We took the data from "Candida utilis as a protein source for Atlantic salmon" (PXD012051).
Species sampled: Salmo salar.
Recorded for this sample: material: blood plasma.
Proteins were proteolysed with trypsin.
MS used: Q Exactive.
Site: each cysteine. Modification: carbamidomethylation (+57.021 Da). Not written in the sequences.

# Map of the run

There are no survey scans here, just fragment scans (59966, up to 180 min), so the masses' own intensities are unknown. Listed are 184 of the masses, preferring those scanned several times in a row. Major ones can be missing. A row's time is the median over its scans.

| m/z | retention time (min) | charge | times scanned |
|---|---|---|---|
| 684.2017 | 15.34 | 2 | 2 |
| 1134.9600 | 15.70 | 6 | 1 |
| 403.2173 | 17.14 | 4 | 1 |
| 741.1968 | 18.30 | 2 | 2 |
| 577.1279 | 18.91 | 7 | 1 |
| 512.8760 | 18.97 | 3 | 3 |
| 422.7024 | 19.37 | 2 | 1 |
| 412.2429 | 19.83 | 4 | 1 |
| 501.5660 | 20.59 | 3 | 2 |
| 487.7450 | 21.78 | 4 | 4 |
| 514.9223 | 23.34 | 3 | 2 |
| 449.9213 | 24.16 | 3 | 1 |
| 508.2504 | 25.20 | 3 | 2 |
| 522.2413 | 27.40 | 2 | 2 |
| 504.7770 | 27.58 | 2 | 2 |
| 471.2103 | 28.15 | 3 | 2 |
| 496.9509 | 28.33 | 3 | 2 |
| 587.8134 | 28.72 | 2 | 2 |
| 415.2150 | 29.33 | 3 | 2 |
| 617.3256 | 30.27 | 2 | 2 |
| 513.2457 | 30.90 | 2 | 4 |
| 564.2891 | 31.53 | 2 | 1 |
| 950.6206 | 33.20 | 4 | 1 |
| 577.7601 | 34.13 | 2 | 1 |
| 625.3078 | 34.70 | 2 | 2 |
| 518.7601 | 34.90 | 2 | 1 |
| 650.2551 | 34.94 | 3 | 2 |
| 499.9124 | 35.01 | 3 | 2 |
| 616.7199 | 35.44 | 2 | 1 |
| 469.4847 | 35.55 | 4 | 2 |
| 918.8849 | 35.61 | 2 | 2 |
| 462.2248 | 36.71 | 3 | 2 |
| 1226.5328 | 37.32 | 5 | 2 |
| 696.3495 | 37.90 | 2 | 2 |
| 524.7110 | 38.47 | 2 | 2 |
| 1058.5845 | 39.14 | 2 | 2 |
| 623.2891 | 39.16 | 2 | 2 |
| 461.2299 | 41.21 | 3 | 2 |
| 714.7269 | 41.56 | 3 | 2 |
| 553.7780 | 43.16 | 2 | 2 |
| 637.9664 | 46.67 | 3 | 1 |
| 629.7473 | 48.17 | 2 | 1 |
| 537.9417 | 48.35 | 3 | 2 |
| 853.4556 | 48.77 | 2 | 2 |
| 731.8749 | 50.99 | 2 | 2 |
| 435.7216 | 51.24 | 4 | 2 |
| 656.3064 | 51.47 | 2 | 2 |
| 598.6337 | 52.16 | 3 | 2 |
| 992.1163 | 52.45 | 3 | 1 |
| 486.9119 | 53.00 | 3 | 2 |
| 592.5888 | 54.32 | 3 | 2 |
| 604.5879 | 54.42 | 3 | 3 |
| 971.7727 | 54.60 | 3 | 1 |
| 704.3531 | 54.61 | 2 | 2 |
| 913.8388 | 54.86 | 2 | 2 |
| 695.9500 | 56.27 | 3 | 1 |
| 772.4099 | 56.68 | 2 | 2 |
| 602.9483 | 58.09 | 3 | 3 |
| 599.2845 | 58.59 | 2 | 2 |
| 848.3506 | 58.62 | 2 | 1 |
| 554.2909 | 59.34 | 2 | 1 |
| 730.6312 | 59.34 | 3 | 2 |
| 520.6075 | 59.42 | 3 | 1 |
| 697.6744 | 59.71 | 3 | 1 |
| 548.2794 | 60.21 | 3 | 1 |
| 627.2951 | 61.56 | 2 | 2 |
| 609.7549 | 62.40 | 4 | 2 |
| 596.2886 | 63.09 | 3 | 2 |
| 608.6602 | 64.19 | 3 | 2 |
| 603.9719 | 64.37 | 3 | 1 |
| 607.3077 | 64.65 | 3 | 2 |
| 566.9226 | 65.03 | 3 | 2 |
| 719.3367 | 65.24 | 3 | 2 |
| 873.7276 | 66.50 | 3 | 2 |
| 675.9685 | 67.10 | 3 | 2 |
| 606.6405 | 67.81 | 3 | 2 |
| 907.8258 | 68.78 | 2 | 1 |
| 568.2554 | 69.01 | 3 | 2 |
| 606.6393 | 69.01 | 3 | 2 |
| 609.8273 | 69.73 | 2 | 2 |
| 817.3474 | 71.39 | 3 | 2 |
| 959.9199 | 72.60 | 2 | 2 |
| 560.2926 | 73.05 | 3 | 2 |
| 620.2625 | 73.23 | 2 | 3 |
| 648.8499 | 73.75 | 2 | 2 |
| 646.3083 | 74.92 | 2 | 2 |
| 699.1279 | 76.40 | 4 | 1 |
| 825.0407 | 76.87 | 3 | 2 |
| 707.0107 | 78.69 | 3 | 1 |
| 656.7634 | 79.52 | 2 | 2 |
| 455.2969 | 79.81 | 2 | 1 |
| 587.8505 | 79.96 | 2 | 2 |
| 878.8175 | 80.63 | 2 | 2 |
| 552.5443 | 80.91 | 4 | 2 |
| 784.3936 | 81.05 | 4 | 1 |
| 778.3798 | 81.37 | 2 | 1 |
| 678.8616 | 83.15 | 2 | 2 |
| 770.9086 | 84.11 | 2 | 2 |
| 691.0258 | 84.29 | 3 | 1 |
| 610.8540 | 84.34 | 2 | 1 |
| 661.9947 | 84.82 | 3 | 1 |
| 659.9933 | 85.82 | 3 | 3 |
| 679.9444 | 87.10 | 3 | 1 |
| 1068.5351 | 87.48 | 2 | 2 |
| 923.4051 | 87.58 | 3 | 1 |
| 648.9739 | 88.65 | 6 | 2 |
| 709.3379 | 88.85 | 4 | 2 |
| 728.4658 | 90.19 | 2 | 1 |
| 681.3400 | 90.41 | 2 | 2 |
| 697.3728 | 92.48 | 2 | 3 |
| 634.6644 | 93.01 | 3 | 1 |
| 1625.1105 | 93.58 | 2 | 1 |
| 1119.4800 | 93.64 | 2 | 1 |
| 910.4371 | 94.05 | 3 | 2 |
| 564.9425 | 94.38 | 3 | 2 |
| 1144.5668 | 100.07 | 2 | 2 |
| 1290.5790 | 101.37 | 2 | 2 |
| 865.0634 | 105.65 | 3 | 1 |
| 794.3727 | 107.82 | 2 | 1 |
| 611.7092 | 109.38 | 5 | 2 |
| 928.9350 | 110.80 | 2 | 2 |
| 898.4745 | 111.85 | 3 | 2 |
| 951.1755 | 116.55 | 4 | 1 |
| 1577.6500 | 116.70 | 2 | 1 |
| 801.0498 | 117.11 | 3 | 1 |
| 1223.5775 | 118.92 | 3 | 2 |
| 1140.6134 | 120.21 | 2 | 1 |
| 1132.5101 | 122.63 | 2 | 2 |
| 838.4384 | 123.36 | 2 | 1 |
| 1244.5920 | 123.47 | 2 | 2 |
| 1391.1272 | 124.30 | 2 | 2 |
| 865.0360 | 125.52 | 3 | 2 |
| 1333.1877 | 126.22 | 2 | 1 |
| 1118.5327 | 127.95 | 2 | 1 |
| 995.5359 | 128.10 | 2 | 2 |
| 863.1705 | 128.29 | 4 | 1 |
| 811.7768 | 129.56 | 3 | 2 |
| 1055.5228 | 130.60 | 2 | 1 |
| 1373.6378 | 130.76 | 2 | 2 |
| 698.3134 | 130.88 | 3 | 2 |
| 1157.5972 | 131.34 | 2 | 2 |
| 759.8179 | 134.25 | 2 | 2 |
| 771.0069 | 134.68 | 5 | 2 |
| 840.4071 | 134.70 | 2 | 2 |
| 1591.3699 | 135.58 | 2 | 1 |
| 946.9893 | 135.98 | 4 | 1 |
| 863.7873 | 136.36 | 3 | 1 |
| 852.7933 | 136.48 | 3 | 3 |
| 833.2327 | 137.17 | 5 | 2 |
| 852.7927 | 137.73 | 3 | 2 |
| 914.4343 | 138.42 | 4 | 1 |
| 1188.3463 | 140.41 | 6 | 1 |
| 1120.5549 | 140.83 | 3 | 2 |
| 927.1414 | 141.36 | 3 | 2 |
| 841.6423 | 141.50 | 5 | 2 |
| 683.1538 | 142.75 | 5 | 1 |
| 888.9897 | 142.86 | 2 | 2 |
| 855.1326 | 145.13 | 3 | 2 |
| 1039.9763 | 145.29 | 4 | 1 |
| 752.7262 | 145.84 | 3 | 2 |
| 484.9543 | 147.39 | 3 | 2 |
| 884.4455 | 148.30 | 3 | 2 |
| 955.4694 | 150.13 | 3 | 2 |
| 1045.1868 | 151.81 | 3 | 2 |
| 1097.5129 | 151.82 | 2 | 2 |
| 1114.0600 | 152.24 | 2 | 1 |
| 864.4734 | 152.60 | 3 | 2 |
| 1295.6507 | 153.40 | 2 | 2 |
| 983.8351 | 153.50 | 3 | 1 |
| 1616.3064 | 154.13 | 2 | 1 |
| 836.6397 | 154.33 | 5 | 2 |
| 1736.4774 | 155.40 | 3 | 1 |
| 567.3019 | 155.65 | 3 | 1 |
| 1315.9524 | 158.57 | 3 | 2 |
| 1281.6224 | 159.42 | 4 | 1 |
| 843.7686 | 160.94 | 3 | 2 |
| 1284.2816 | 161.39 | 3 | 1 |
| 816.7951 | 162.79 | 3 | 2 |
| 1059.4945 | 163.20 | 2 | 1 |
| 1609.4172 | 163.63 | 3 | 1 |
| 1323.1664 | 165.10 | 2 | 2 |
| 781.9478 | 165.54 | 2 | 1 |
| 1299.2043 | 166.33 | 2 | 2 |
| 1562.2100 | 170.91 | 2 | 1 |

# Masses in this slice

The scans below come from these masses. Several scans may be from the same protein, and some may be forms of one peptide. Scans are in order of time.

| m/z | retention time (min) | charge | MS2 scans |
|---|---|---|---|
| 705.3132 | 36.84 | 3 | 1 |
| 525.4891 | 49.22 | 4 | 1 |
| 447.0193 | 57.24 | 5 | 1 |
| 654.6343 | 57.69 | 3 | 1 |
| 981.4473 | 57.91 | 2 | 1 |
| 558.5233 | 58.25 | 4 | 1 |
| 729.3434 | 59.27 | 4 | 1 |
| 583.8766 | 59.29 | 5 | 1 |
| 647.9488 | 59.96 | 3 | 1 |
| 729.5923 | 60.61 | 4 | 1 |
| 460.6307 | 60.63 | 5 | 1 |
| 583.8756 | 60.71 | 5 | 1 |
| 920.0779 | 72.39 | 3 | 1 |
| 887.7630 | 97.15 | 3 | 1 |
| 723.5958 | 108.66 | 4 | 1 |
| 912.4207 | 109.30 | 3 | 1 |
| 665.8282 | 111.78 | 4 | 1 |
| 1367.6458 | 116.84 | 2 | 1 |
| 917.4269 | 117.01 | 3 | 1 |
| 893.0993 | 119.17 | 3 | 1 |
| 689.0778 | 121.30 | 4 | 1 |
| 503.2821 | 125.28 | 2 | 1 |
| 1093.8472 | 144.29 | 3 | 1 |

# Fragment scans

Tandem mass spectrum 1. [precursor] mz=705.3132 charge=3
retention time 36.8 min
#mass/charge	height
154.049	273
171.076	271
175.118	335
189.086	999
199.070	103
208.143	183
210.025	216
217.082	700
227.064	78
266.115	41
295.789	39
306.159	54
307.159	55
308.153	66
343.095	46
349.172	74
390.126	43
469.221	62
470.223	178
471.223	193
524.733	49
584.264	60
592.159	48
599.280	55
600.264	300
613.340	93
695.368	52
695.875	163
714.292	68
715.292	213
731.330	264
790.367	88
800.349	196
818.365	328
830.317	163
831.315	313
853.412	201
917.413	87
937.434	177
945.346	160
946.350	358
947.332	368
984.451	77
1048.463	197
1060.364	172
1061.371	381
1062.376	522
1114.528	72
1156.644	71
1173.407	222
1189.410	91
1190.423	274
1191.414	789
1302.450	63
Fragment ions:
818.365 b8+
731.330 b7+
853.412 y8-CH4SO+
1048.463 y9+
800.349 y14++
790.367 a8+
917.413 y8+
984.451 y9-CH4SO+
349.172 y3+
714.292 b7-NH3+
524.733 y9++
Candidate: RAETGSESFTMGM[+15.9949]NHLSDK, probability 35%
From: Cystein proteinase inhibitor protein salarin (salarin, Q70SU8), if the peptide is right

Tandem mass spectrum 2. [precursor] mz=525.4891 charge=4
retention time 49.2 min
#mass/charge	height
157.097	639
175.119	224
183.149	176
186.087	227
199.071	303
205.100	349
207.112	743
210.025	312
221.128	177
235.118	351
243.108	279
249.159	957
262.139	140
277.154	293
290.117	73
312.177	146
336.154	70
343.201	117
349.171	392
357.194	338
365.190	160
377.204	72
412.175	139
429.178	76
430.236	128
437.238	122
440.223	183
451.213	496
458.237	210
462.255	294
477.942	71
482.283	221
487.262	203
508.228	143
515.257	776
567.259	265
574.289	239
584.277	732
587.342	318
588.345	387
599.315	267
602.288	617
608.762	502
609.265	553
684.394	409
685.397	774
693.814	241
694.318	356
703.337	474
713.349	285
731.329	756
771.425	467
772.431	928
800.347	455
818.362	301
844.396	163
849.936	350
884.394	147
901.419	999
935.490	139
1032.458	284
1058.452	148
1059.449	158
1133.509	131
Fragment ions:
901.419 y8+
515.257 b5+
731.329 b7+
584.277 b6-H2O+
602.288 b6+
451.213 y8++
703.337 a7+
800.347 b8-H2O+
349.171 y3+
818.362 b8+
462.255 y4+
1032.458 y9+
599.315 y5+
567.259 y10++
574.289 a6+
458.237 b4+
487.262 a5+
440.223 b4-H2O+
844.396 y7+
365.190 internal NHL
884.394 y8-NH3+
262.139 y2+
1133.509 y10+
290.117 internal TMG
336.154 internal SFT
Candidate: RAETGSESFTMGMNHLSDK via the M+1 peak, probability 99%
From: Cystein proteinase inhibitor protein salarin (salarin, Q70SU8)

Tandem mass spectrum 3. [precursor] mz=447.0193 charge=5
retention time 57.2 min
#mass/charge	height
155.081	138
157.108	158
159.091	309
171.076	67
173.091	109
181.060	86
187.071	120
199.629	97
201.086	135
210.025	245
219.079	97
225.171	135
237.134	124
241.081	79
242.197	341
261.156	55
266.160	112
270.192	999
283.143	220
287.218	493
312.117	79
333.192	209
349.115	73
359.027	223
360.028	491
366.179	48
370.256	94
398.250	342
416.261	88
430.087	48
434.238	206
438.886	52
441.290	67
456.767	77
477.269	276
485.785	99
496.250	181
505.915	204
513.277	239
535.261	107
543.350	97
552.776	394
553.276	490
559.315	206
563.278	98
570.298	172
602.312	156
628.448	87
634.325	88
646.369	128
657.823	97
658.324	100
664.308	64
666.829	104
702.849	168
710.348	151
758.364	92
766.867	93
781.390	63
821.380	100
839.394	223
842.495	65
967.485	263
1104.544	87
Fragment ions:
270.192 b2+
553.276 b5-NH3+
552.776 y8++
398.250 b3+
242.197 a2+
159.091 immonium W
967.485 y7+
513.277 b4+
839.394 y6+
333.192 y2+
434.238 y3+
496.250 b4-NH3+
570.298 b5+
602.312 y9++
710.348 y5+
201.086 internal EA
237.134 internal VH
187.071 internal GE
266.160 internal HK
173.091 internal EA-CO
666.829 y10++
821.380 y6-H2O+
658.324 y10-NH3++
563.278 y4+
199.629 b3++
657.823 y10-H2O++
370.256 a3+
766.867 y12++
758.364 y12-NH3++
1104.544 y8+
366.179 internal EVH
Candidate: RLQDGEEAEVHKEFETWK, probability 99%
From: Cystein proteinase inhibitor protein salarin (salarin, Q70SU8)

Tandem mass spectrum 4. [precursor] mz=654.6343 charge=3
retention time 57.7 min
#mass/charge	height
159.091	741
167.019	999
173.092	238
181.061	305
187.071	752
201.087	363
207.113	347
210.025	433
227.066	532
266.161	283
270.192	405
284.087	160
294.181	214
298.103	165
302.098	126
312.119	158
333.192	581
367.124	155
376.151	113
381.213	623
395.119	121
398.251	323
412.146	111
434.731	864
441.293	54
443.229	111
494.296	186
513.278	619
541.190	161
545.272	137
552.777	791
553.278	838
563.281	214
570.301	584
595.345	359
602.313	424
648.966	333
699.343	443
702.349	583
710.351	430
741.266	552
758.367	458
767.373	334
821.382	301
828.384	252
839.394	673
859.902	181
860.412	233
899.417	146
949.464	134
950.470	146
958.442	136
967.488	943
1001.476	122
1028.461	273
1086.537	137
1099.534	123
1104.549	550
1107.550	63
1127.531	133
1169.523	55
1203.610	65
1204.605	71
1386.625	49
Relative to scan 3, the neutral mass is about 269.18 Da lighter. Recurring here: that scan's y2+, y4+, y5+, y6+, y7+, y8+, y8++ and y9++.
Fragment ions:
967.488 y7+
553.278 y8++ isotope
552.777 y8++
187.071 internal GE
159.091 immonium W
839.394 y6+
702.349 y11++
333.192 y2+
741.266 b7-H2O+
1104.549 y8+
227.066 b2-NH3+
758.367 y12-NH3++
710.351 y5+
602.313 y9++
201.087 internal EA
648.966 precursor-NH3+++
821.382 y6-H2O+
266.161 internal HK
173.092 internal EA-CO
563.281 y4+
859.902 y14++
541.190 b5-H2O+
284.087 b3-NH3+
950.470 y7-NH3+
545.272 y4-H2O+
1086.537 y8-H2O+
302.098 internal DGE
412.146 b4-H2O+
1204.605 y9+ isotope
1203.610 y9+
Candidate: QDGEEAEVHKEFETWK, probability 99%
From: Cystein proteinase inhibitor protein salarin (salarin, Q70SU8)

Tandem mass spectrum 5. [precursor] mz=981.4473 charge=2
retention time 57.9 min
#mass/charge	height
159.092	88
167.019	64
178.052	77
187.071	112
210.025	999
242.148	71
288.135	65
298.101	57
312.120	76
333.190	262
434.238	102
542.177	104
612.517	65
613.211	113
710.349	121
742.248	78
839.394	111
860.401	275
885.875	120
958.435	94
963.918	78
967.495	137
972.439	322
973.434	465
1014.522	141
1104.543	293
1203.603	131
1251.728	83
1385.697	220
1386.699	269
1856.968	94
The same neutral mass as scan 4, at another charge and at about the same time. Shared peaks include that scan's y2+, y5+, y6+, y7+, y8+ and y9+.
Fragment ions:
972.439 precursor-H2O++
1104.543 y8+
1386.699 y11-H2O+ isotope
333.190 y2+
1385.697 y11-H2O+
967.495 y7+
1203.603 y9+
710.349 y5+
613.211 b6-NH3+
839.394 y6+
542.177 b5-NH3+
434.238 y3+
159.092 immonium W
742.248 b7-NH3+
Candidate: QDGEEAEVHKEFETWK, probability 90%
From: Cystein proteinase inhibitor protein salarin (salarin, Q70SU8)

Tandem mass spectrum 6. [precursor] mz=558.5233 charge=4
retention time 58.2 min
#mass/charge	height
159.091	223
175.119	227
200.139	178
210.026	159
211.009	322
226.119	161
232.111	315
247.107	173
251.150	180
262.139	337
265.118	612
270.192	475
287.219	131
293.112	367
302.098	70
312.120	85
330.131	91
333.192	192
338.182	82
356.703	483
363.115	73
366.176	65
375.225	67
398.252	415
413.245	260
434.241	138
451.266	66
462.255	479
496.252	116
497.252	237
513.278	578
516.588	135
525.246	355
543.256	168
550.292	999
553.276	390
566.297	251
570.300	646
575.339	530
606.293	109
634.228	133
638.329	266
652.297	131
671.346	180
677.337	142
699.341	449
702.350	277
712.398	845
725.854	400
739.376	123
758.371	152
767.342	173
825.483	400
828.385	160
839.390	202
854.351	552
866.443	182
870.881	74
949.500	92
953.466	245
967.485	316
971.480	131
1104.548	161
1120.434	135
Same neutral mass as scan 3, at another charge. The peaks in common include that scan's b3+, b4+, b5+, y2+, y3+, y6+, y7+ and y8+.
Fragment ions:
570.300 b5+
513.278 b4+
270.192 b2+
699.341 b6+
398.252 b3+
553.276 b5-NH3+
967.485 y7+
702.350 y11++
159.091 immonium W
839.390 y6+
333.192 y2+
671.346 a6+
1104.548 y8+
828.385 b7+
434.241 y3+
496.252 b4-NH3+
330.131 internal EEA
312.120 internal EEA-H2O
302.098 internal DGE
366.176 internal EVH
Candidate: RLQDGEEAEVHKEFETWK, probability 99%
From: Cystein proteinase inhibitor protein salarin (salarin, Q70SU8)
Looks chimeric with: EYIHLSLDK (2+, m/z 559.30): y2+ 262.139, b2+ 293.112, y3+ 375.225, y4+ 462.255, b4+ 543.256, y5+ 575.339, y6+ 712.398, y7+ 825.483, b8+ 971.480

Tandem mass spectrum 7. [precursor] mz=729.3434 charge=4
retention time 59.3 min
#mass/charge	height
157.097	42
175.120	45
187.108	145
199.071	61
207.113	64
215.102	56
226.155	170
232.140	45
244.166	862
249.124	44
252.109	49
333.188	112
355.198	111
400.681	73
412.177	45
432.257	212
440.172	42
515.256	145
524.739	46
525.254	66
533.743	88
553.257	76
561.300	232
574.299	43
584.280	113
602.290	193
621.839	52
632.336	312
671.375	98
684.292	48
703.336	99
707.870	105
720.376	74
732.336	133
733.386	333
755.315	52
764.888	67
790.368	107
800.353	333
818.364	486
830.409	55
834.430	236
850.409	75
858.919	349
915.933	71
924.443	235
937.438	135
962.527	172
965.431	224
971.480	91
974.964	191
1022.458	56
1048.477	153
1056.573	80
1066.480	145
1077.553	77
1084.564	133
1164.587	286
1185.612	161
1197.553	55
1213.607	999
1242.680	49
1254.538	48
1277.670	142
Fragment ions:
818.364 b8+
858.919 y16++
800.353 b8-H2O+
733.386 y7+
632.336 y6+
1164.587 y11+
834.430 y8+
924.443 y17++
561.300 y5+
965.431 b9+
432.257 y4+
602.290 b6+
974.964 y18++
962.527 y9+
1048.477 b10-H2O+
1066.480 b10+
515.256 b5+
1277.670 y12+
937.438 a9+
584.280 b6-H2O+
333.188 y3+
790.368 a8+
707.870 y13++
533.743 b10++
1077.553 y10+
850.409 y16-NH3++
400.681 b8-H2O++
915.933 y17-NH3++
764.888 y14++
830.409 y15++
252.109 internal NH
1254.538 b12+
684.292 b13-H2O++
524.739 b10-H2O++
232.140 y2+
175.120 y1+
249.124 b5-H2O++
440.172 internal GMNH
Candidate: RAETGSESFTMGMNHLSDKTTAEVTGR via the M+1 peak, probability 99%
From: Cystein proteinase inhibitor protein salarin (salarin, Q70SU8)

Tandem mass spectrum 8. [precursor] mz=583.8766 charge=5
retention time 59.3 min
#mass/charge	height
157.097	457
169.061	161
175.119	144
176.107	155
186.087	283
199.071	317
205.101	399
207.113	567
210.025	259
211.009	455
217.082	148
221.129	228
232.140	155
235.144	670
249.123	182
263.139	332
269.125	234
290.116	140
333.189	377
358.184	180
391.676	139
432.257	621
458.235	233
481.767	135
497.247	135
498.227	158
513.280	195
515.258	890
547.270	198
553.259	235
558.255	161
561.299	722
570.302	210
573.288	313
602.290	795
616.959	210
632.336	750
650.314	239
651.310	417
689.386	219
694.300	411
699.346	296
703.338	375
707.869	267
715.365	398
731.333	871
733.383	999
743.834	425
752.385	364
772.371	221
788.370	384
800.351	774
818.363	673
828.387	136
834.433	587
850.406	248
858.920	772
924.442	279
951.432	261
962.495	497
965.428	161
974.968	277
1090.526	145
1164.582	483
Fragment ions:
733.383 y7+
515.258 b5+
731.333 b7+
602.290 b6+
800.351 b8-H2O+
858.920 y16++
632.336 y6+
561.299 y5+
818.363 b8+
432.257 y4+
834.433 y8+
1164.582 y11+
333.189 y3+
703.338 a7+
199.071 internal SE-H2O
924.442 y17++
974.968 y18++
707.869 y13++
850.406 y16-NH3++
650.314 y18+++
458.235 b4+
221.129 internal FT-CO
249.123 internal FT
965.428 b9+
498.227 b5-NH3+
232.140 y2+
217.082 internal SE
175.119 y1+
290.116 internal TMG
481.767 y9++
497.247 b5-H2O+
Candidate: RAETGSESFTMGMNHLSDKTTAEVTGR via the M+2 peak, probability 99%
From: Cystein proteinase inhibitor protein salarin (salarin, Q70SU8)

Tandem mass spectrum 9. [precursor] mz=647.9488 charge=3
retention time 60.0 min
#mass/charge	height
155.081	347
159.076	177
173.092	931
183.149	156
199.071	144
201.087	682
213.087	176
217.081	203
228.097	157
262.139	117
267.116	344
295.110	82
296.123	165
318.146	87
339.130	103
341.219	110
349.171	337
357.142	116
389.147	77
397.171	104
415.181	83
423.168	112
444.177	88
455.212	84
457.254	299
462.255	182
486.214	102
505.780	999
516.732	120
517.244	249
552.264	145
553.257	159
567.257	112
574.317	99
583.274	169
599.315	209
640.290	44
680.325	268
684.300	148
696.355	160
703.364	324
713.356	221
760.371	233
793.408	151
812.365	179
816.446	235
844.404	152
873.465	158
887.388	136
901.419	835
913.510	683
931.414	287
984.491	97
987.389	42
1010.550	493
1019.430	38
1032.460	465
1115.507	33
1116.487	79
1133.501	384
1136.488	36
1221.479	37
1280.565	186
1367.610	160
Fragment ions:
173.092 a2+
901.419 y8+
201.087 b2+
1032.460 y9+
1133.501 y10+
349.171 y3+
713.356 y6+
599.315 y5+
1280.565 y11+
462.255 y4+
1367.610 y12+
844.404 y7+
684.300 y12++
516.732 y9++
262.139 y2+
567.257 y10++
1116.487 y10-NH3+
1115.507 y10-H2O+
Candidate: AETGSESFTMGMNHLSDK, probability 99%
From: Cystein proteinase inhibitor protein salarin (salarin, Q70SU8)

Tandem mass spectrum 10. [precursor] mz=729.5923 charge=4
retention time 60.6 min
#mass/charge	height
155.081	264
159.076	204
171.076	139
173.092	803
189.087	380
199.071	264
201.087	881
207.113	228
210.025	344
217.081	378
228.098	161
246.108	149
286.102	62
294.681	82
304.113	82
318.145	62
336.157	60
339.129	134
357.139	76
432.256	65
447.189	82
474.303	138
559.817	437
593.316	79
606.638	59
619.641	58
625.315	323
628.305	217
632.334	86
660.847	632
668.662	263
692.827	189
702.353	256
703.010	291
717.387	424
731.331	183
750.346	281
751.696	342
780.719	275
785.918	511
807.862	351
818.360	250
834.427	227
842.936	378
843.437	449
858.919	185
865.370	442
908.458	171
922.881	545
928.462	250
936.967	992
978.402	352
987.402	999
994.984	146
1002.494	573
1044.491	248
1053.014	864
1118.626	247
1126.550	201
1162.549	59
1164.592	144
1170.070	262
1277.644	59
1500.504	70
Fragment ions:
936.967 y17++
201.087 b2+
1053.014 y19++
173.092 a2+
660.847 y12++
1002.494 y18++
785.918 y14++
843.437 y15++ isotope
559.817 y10++
189.087 internal SE-CO
217.081 internal SE
842.936 y15++
199.071 internal SE-H2O
668.662 y18+++
1170.070 y21++
702.353 y19+++
928.462 y17-NH3++
1044.491 y19-NH3++
1118.626 y10+
834.427 y15-NH3++
159.076 internal TG
1126.550 y20++
908.458 y16++
228.098 internal TGS-H2O
246.108 internal TGS
304.113 internal SES
294.681 y5++
318.145 internal SFT-H2O
286.102 internal SES-H2O
336.157 internal SFT
Candidate: AETGSESFTMGMNHLSDKTTAEVTGRR via the M+2 peak, probability 99%
From: Cystein proteinase inhibitor protein salarin (salarin, Q70SU8)

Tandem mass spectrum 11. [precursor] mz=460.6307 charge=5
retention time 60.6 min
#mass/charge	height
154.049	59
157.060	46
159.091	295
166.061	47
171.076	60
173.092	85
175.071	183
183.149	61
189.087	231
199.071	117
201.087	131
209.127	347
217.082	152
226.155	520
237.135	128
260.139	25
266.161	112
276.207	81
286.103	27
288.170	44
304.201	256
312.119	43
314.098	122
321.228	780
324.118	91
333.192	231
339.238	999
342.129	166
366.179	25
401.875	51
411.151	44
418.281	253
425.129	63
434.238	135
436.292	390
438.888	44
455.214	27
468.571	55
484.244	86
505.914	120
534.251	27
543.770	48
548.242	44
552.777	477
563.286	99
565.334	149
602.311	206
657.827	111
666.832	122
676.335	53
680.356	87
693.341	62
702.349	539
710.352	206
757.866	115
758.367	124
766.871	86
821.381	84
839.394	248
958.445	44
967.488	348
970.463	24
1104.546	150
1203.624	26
Fragment ions:
339.238 b3+
321.228 b3-H2O+
702.349 y11++
226.155 b2+
552.777 y8++
436.292 b4+
209.127 b2-NH3+
159.091 immonium W
418.281 b4-H2O+
839.394 y6+
189.087 internal SE-CO
333.192 y2+
710.352 y5+
602.311 y9++
342.129 internal PED
217.082 internal SE
1104.546 y8+
565.334 b5+
434.238 y3+
201.087 internal EA
237.135 internal VH
758.367 y12-NH3++
666.832 b12++
199.071 internal SE-H2O
757.866 y12-H2O++
266.161 internal HK
657.827 b12-H2O++
563.286 y4+
324.118 internal PED-H2O
680.356 b6+
766.871 y12++
484.244 b9++
173.092 internal EA-CO
821.381 y6-H2O+
693.341 y11-H2O++
468.571 y11+++
401.875 y9+++
543.770 y8-H2O++
455.214 internal LPED
1203.624 y9+
366.179 internal EVH
Candidate: KPLPEDSEAEVHKEFETWK, probability 98%
From: Cystein proteinase inhibitor protein salarin (salarin, Q70SU8)

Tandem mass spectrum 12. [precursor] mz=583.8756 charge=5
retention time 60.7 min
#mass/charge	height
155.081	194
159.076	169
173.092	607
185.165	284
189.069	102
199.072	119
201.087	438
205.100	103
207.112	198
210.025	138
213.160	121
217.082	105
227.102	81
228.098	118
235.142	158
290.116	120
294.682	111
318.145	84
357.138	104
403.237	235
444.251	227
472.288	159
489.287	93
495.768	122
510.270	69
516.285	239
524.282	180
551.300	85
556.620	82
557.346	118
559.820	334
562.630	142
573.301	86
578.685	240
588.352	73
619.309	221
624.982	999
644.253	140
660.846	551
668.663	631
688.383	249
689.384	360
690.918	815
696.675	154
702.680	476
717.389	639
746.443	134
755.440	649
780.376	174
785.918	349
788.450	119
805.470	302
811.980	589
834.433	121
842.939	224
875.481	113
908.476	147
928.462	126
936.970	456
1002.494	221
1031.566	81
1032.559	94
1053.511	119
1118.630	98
Fragment ions:
624.982 y17+++
717.389 y6+
668.663 y18+++
173.092 a2+
660.846 y12++
936.970 y17++
201.087 b2+
785.918 y14++
559.820 y10++
842.939 y15++
1002.494 y18++
524.282 y14+++
780.376 y21+++
159.076 internal TG
908.476 y16++
644.253 b7-H2O+
928.462 y17-NH3++
495.768 y9++
834.433 y15-NH3++
290.116 internal TMG
199.072 internal SE-H2O
788.450 y7+
294.682 y5++
217.082 internal SE
189.069 internal MG
1118.630 y10+
489.287 y4+
551.300 y10-NH3++
588.352 y5+
Candidate: AETGSESFTMGMNHLSDKTTAEVTGRR via the M+2 peak, probability 99%
From: Cystein proteinase inhibitor protein salarin (salarin, Q70SU8)

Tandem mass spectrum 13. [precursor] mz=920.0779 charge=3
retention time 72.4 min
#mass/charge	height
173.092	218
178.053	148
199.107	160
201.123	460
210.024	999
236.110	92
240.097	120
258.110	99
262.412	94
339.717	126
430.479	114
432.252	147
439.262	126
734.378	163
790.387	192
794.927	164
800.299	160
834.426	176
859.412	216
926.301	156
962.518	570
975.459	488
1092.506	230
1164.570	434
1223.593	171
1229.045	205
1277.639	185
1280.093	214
Fragment ions:
962.518 y9+
975.459 y18++
201.123 internal LS
1164.570 y11+
1092.506 y20++
173.092 a2+
859.412 y16++
1229.045 y23++
1277.639 y12+
834.426 y8+
432.252 y4+
Candidate: AETGSESFTMGMN[+0.9840]HLSDKTTAEVTGR, probability 80%
From: Cystein proteinase inhibitor protein salarin (salarin, Q70SU8), if the peptide is right

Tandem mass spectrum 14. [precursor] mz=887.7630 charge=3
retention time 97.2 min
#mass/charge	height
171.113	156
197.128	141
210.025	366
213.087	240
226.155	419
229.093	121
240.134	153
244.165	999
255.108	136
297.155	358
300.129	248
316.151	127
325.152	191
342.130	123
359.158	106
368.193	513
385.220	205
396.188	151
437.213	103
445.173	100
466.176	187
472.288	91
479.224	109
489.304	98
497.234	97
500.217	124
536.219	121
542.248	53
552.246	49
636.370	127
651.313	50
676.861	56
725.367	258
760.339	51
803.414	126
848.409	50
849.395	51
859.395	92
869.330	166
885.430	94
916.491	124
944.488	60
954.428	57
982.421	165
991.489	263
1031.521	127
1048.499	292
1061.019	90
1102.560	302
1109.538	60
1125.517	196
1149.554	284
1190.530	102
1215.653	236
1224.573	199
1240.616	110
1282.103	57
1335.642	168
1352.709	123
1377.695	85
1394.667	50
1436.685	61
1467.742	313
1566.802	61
Fragment ions:
244.165 y2+
226.155 y2-H2O+
1467.742 y13+
1102.560 y10+
725.367 y13-H2O++
300.129 b4+
1215.653 y11+
396.188 b5-NH3+
1031.521 y9+
803.414 y7+
916.491 y8+
1352.709 y12+
229.093 internal GNG
437.213 internal N[+0.9840]HLA
1566.802 y14+
676.861 y12++
542.248 b6+
Candidate: AGNGLESYTMAVN[+0.9840]HLADLTTEEVPK, probability 90%
From: Cystein proteinase inhibitor protein salarin (salarin, Q70SU8)

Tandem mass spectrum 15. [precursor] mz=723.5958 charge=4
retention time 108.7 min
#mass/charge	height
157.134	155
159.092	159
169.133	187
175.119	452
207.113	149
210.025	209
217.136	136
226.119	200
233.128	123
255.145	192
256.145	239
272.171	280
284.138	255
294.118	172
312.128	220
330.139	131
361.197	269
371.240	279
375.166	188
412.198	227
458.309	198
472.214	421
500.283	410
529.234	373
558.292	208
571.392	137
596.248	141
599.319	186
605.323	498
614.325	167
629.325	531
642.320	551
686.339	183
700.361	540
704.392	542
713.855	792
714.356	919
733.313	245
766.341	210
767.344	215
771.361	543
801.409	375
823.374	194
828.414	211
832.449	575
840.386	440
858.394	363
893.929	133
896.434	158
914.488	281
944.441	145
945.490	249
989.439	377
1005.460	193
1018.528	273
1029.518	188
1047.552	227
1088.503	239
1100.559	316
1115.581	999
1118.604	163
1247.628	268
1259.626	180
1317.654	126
Fragment ions:
642.320 b6+
771.361 b7+
700.361 y6+
629.325 y5+
175.119 y1+
840.386 b8-H2O+
472.214 b4+
500.283 y4+
989.439 b18++
801.409 y7+
529.234 b5+
858.394 b8+
1100.559 y10+
914.488 y8+
272.171 y2+
371.240 y3+
1247.628 y11+
1088.503 b10-H2O+
1005.460 b9+
255.145 y2-NH3+
1029.518 y9+
614.325 a6+
Candidate: RAEN[+0.9840]GLESFTMGVNHFADLTAEEVPR, probability 95%
From: Cystein proteinase inhibitor protein salarin (salarin, Q70SU8)

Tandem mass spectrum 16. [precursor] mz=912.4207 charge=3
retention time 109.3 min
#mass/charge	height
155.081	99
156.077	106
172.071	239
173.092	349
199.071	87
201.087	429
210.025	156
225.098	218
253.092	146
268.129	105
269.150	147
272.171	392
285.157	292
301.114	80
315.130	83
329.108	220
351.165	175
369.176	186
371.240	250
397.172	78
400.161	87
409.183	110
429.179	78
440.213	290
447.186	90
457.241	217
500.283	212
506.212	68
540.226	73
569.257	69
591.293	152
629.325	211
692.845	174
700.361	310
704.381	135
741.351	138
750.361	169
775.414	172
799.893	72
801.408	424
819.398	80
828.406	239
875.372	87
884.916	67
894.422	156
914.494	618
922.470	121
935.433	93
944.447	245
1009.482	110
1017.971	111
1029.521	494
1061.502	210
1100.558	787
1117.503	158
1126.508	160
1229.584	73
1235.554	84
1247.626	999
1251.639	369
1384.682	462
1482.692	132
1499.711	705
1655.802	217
Against scan 15, this peptide measures about 156.11 Da lighter. Recurring here: scan 15's y4+, y5+, y6+, y7+, y8+, y9+, y10+ and y11+.
Fragment ions:
1247.626 y11+
1100.558 y10+
1499.711 y13+
914.494 y8+
1029.521 y9+
1384.682 y12+
201.087 b2+
801.408 y7+
272.171 y2+
173.092 a2+
700.361 y6+
285.157 internal NGL
371.240 y3+
944.447 y17++
172.071 internal NG
828.406 y15++
225.098 internal N[+0.9840]H-CO
1655.802 y15+
500.283 y4+
629.325 y5+
1061.502 y19++
692.845 y12++
750.361 y13++
1117.503 y20-NH3++
253.092 internal N[+0.9840]H
741.351 y13-H2O++
1482.692 y13-NH3+
409.183 internal GVN[+0.9840]H
400.161 internal N[+0.9840]HF
315.130 b3+
819.398 y15-H2O++
301.114 internal ENG
799.893 y14++
884.916 y16-H2O++
Candidate: AENGLESFTMGVN[+0.9840]HFADLTAEEVPR, probability 99%
From: Cystein proteinase inhibitor protein salarin (salarin, Q70SU8)

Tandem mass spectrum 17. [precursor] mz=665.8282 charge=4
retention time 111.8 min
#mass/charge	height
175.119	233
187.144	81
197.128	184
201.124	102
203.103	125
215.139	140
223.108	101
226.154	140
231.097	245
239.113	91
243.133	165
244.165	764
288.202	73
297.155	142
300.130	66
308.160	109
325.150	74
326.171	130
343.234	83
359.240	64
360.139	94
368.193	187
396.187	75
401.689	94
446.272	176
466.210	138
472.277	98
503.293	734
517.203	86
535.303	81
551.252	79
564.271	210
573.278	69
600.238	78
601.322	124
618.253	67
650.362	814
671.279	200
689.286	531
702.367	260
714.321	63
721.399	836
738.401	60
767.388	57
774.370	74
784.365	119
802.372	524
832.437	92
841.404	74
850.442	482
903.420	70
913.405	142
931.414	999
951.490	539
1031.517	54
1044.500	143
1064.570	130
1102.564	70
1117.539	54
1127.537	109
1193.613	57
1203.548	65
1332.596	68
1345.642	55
Against scan 14, the neutral mass is about 0.98 Da lighter. The peaks in common include scan 14's b4+, y2+, y9+ and y10+.
Fragment ions:
244.165 y2+
702.367 y6+
226.154 y2-H2O+
601.322 y5+
472.277 y4+
343.234 y3+
396.187 b5-NH3+
1102.564 y10+
300.130 b4+
714.321 b14-H2O++
1031.517 y9+
Candidate: AGNGLESYTMAVNHLADLTTEEVPK, probability 90%
From: Cystein proteinase inhibitor protein salarin (salarin, Q70SU8)

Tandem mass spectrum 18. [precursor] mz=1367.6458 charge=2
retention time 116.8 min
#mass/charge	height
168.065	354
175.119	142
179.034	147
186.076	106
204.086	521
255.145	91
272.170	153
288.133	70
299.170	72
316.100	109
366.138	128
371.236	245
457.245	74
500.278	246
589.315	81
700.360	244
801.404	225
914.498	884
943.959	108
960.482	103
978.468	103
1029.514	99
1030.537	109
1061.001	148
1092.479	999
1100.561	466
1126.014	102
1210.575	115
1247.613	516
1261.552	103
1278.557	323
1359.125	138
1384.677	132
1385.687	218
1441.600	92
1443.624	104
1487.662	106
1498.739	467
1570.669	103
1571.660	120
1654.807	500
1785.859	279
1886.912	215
Relative to scan 16, the neutral mass is about 0.96 Da lighter. The peaks in common include that scan's y4+, y6+, y7+, y8+, y9+, y10+, y11+ and y12+. Shifted by that mass, divided by the ion's charge: scan 16's y13+ to 1498.739, y15+ to 1654.807, y17++ to 943.959, y19++ to 1061.001.
Fragment ions:
914.498 y8+
1247.613 y11+
1654.807 y15+
1498.739 y13+
1100.561 y10+
1785.859 y16+
500.278 y4+
371.236 y3+
700.360 y6+
801.404 y7+
1385.687 y12+ isotope
1886.912 y17+
272.170 y2+
1061.001 y19++
175.119 y1+
1359.125 precursor-NH3++
1384.677 y12+
1210.575 y22++
943.959 y17++
1487.662 b14+
1029.514 y9+
255.145 y2-NH3+
Candidate: AENGLESFTMGVNHFADLTAEEVPR, probability 99%
From: Cystein proteinase inhibitor protein salarin (salarin, Q70SU8)

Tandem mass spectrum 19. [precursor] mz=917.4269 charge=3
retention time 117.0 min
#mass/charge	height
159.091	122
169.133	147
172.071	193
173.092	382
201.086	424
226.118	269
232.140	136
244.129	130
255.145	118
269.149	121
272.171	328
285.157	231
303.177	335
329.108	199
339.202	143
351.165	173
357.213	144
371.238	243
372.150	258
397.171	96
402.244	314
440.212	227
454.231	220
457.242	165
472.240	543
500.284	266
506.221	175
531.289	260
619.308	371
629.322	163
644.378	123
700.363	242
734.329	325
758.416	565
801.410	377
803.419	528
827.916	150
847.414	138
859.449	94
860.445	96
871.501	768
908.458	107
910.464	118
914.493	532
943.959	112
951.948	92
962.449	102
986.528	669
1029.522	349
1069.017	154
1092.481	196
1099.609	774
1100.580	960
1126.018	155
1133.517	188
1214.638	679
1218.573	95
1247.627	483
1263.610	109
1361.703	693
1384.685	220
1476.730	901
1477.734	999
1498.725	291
Compared with scan 18, the neutral mass is about 15.98 Da heavier. The peaks in common include scan 18's y4+, y6+, y7+, y8+, y9+, y11+, y12+ and y13+. Moved by the same mass, divided by the ion's charge: scan 18's y17++ to 951.948, y19++ to 1069.017, y22++ to 1218.573.
Fragment ions:
914.493 y8+
1247.627 y11+
201.086 b2+
173.092 a2+
801.410 y7+
1029.522 y9+
272.171 y2+
1498.725 y13+
500.284 y4+
372.150 b4+
371.238 y3+
700.363 y6+
285.157 internal NGL
1384.685 y12+
1133.517 y20++
629.322 y5+
1126.018 b21++
1069.017 y19++
827.916 y15++
255.145 y2-NH3+
1218.573 y22++
951.948 y17++
Candidate: AENGLESFTM[+15.9949]GVNHFADLTAEEVPR, probability 99%
From: Cystein proteinase inhibitor protein salarin (salarin, Q70SU8)

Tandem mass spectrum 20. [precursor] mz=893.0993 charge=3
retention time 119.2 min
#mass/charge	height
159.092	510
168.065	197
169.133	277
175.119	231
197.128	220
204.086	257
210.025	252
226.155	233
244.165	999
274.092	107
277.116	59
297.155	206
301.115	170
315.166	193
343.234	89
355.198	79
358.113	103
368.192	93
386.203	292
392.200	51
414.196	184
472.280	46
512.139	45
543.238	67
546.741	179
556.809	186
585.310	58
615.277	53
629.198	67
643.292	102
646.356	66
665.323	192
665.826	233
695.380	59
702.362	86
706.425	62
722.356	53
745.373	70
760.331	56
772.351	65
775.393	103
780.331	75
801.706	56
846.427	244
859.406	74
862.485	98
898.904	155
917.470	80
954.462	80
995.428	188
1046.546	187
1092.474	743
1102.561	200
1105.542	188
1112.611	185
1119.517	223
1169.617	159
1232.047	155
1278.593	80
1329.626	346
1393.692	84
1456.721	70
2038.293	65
Compared with scan 17, this peptide measures about 16.99 Da heavier. Recurring here: scan 17's y2+, y3+, y4+, y6+ and y10+.
Fragment ions:
244.165 y2+
386.203 a5+
226.155 y2-H2O+
1102.561 y10+
414.196 b5+
301.115 b4+
343.234 y3+
702.362 y6+
543.238 b6+
472.280 y4+
Candidate: AGN[+0.9840]GLESYTM[+15.9949]AVNHLADLTTEEVPK, probability 80%; AGN[+0.9840]GLESYTMAVNH[+15.9949]LADLTTEEVPK, probability 5%
The fragments leave the site open.
From: Cystein proteinase inhibitor protein salarin (salarin, Q70SU8)

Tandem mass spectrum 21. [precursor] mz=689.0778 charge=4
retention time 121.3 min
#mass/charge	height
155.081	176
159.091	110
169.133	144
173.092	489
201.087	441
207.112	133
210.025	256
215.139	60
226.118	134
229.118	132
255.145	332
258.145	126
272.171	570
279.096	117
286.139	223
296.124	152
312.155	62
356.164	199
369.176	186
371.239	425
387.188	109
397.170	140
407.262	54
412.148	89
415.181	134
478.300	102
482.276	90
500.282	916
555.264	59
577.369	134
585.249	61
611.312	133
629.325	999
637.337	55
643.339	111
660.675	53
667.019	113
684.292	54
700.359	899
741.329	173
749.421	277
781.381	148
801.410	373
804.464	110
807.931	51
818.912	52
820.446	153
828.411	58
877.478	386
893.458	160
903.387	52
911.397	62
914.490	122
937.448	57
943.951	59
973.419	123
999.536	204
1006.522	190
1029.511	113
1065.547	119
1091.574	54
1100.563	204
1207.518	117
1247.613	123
Fragment ions:
629.325 y5+
500.282 y4+
700.359 y6+
272.171 y2+
173.092 a2+
201.087 b2+
371.239 y3+
801.410 y7+
255.145 y2-NH3+
1100.563 y10+
611.312 y5-H2O+
229.118 internal DL
1247.613 y11+
914.490 y8+
1029.511 y9+
387.188 internal GLES
482.276 y4-H2O+
215.139 internal LT
818.912 y15-H2O++
Candidate: AENGLESFTM[+15.9949]GVNHFADLTAEEVPR via the M+3 peak, probability 70%; AEN[+0.9840]GLESFTM[+15.9949]GVNHFADLTAEEVPR via the M+2 peak, probability 5%; AENGLESFTM[+15.9949]GVN[+0.9840]HFADLTAEEVPR via the M+2 peak, probability 5%
Deamidation and a 13C precursor both add about 1 Da.
From: Cystein proteinase inhibitor protein salarin (salarin, Q70SU8)

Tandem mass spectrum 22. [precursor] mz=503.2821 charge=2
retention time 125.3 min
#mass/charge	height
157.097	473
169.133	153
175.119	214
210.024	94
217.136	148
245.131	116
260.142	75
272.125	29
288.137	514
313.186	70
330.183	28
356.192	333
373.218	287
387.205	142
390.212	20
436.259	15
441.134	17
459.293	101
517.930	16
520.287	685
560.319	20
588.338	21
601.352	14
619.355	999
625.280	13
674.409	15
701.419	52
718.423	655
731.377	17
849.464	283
Fragment ions:
619.355 y5+
520.287 y4+
718.423 y6+
288.137 b2+
157.097 b1+
356.192 y3-NH3+
373.218 y3+
849.464 y7+
175.119 y1+
387.205 b3+
260.142 a2+
330.183 internal MVV
Candidate: [+43.0058]-LMVVFPTR, probability 90%
From: Cystein proteinase inhibitor protein salarin (salarin, Q70SU8)

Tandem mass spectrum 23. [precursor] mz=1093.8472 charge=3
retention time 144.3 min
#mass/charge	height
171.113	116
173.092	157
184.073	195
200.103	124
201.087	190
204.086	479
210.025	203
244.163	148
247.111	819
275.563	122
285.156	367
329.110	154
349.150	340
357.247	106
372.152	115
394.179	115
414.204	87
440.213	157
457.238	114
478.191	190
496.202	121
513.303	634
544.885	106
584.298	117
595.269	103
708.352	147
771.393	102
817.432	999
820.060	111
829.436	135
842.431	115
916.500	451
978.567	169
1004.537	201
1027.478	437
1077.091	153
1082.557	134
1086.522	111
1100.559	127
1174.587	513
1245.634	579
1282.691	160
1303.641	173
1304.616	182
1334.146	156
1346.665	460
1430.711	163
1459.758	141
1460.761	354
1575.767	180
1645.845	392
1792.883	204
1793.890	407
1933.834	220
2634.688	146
Relative to scan 18, the neutral mass is about 545.24 Da heavier. Moved by the same mass: that scan's y2+ to 817.432 (y7+ here), y7+ to 1346.665 (y12+ here), y8+ to 1459.758 (y13+ here), y11+ to 1792.883 (y16+ here).
Fragment ions:
817.432 y7+
247.111 y2+
1245.634 y11+
1174.587 y10+
1346.665 y12+
916.500 y8+
1793.890 y16+ isotope
1645.845 y15+
285.156 internal NGL
1792.883 y16+
201.087 b2+
173.092 a2+
1459.758 y13+
1100.559 y20++
394.179 y3+
372.152 b4+
Candidate: AENGLESFTMGVNHFADLTAEEVPRGLFPM, probability 90%
From: Cystein proteinase inhibitor protein salarin (salarin, Q70SU8)

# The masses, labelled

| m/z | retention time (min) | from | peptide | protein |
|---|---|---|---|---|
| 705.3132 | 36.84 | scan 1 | RAETGSESFTMGM[+15.9949]NHLSDK (only a guess) | salarin, if the peptide is right |
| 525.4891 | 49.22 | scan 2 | RAETGSESFTMGMNHLSDK via the M+1 peak | salarin |
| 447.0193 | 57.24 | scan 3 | RLQDGEEAEVHKEFETWK | salarin |
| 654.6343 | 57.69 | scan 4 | QDGEEAEVHKEFETWK | salarin |
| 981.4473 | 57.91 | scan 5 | QDGEEAEVHKEFETWK | salarin |
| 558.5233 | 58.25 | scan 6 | RLQDGEEAEVHKEFETWK | salarin |
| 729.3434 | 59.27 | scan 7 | RAETGSESFTMGMNHLSDKTTAEVTGR via the M+1 peak | salarin |
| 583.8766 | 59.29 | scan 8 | RAETGSESFTMGMNHLSDKTTAEVTGR via the M+2 peak | salarin |
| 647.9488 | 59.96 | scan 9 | AETGSESFTMGMNHLSDK | salarin |
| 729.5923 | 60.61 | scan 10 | AETGSESFTMGMNHLSDKTTAEVTGRR via the M+2 peak | salarin |
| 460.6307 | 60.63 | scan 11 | KPLPEDSEAEVHKEFETWK | salarin |
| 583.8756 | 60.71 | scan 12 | AETGSESFTMGMNHLSDKTTAEVTGRR via the M+2 peak | salarin |
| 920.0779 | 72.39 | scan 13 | AETGSESFTMGMN[+0.9840]HLSDKTTAEVTGR (uncertain) | salarin, if the peptide is right |
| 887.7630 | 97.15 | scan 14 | AGNGLESYTMAVN[+0.9840]HLADLTTEEVPK | salarin |
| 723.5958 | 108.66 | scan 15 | RAEN[+0.9840]GLESFTMGVNHFADLTAEEVPR | salarin |
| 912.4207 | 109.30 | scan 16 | AENGLESFTMGVN[+0.9840]HFADLTAEEVPR | salarin |
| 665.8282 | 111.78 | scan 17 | AGNGLESYTMAVNHLADLTTEEVPK | salarin |
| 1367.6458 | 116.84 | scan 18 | AENGLESFTMGVNHFADLTAEEVPR | salarin |
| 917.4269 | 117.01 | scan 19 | AENGLESFTM[+15.9949]GVNHFADLTAEEVPR | salarin |
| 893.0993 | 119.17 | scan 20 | AGN[+0.9840]GLESYTM[+15.9949]AVNHLADLTTEEVPK (site uncertain) | salarin |
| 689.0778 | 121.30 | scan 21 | AENGLESFTM[+15.9949]GVNHFADLTAEEVPR via the M+3 peak (uncertain) | salarin |
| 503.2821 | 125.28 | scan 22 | [+43.0058]-LMVVFPTR | salarin |
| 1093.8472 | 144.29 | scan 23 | AENGLESFTMGVNHFADLTAEEVPRGLFPM | salarin |

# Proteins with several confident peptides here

- Scans 2, 3, 4, 5, 6, 7, 8, 9, 10, 11, 12, 14, 15, 16, 17, 18, 19, 20, 21, 22 and 23: 12 peptides of Cystein proteinase inhibitor protein salarin (salarin, Q70SU8). These scans cover residues 20-38, 72-96, 178-185, 234-278 and 311-341 of its 342 residues. Scans 1 and 13 may belong here too.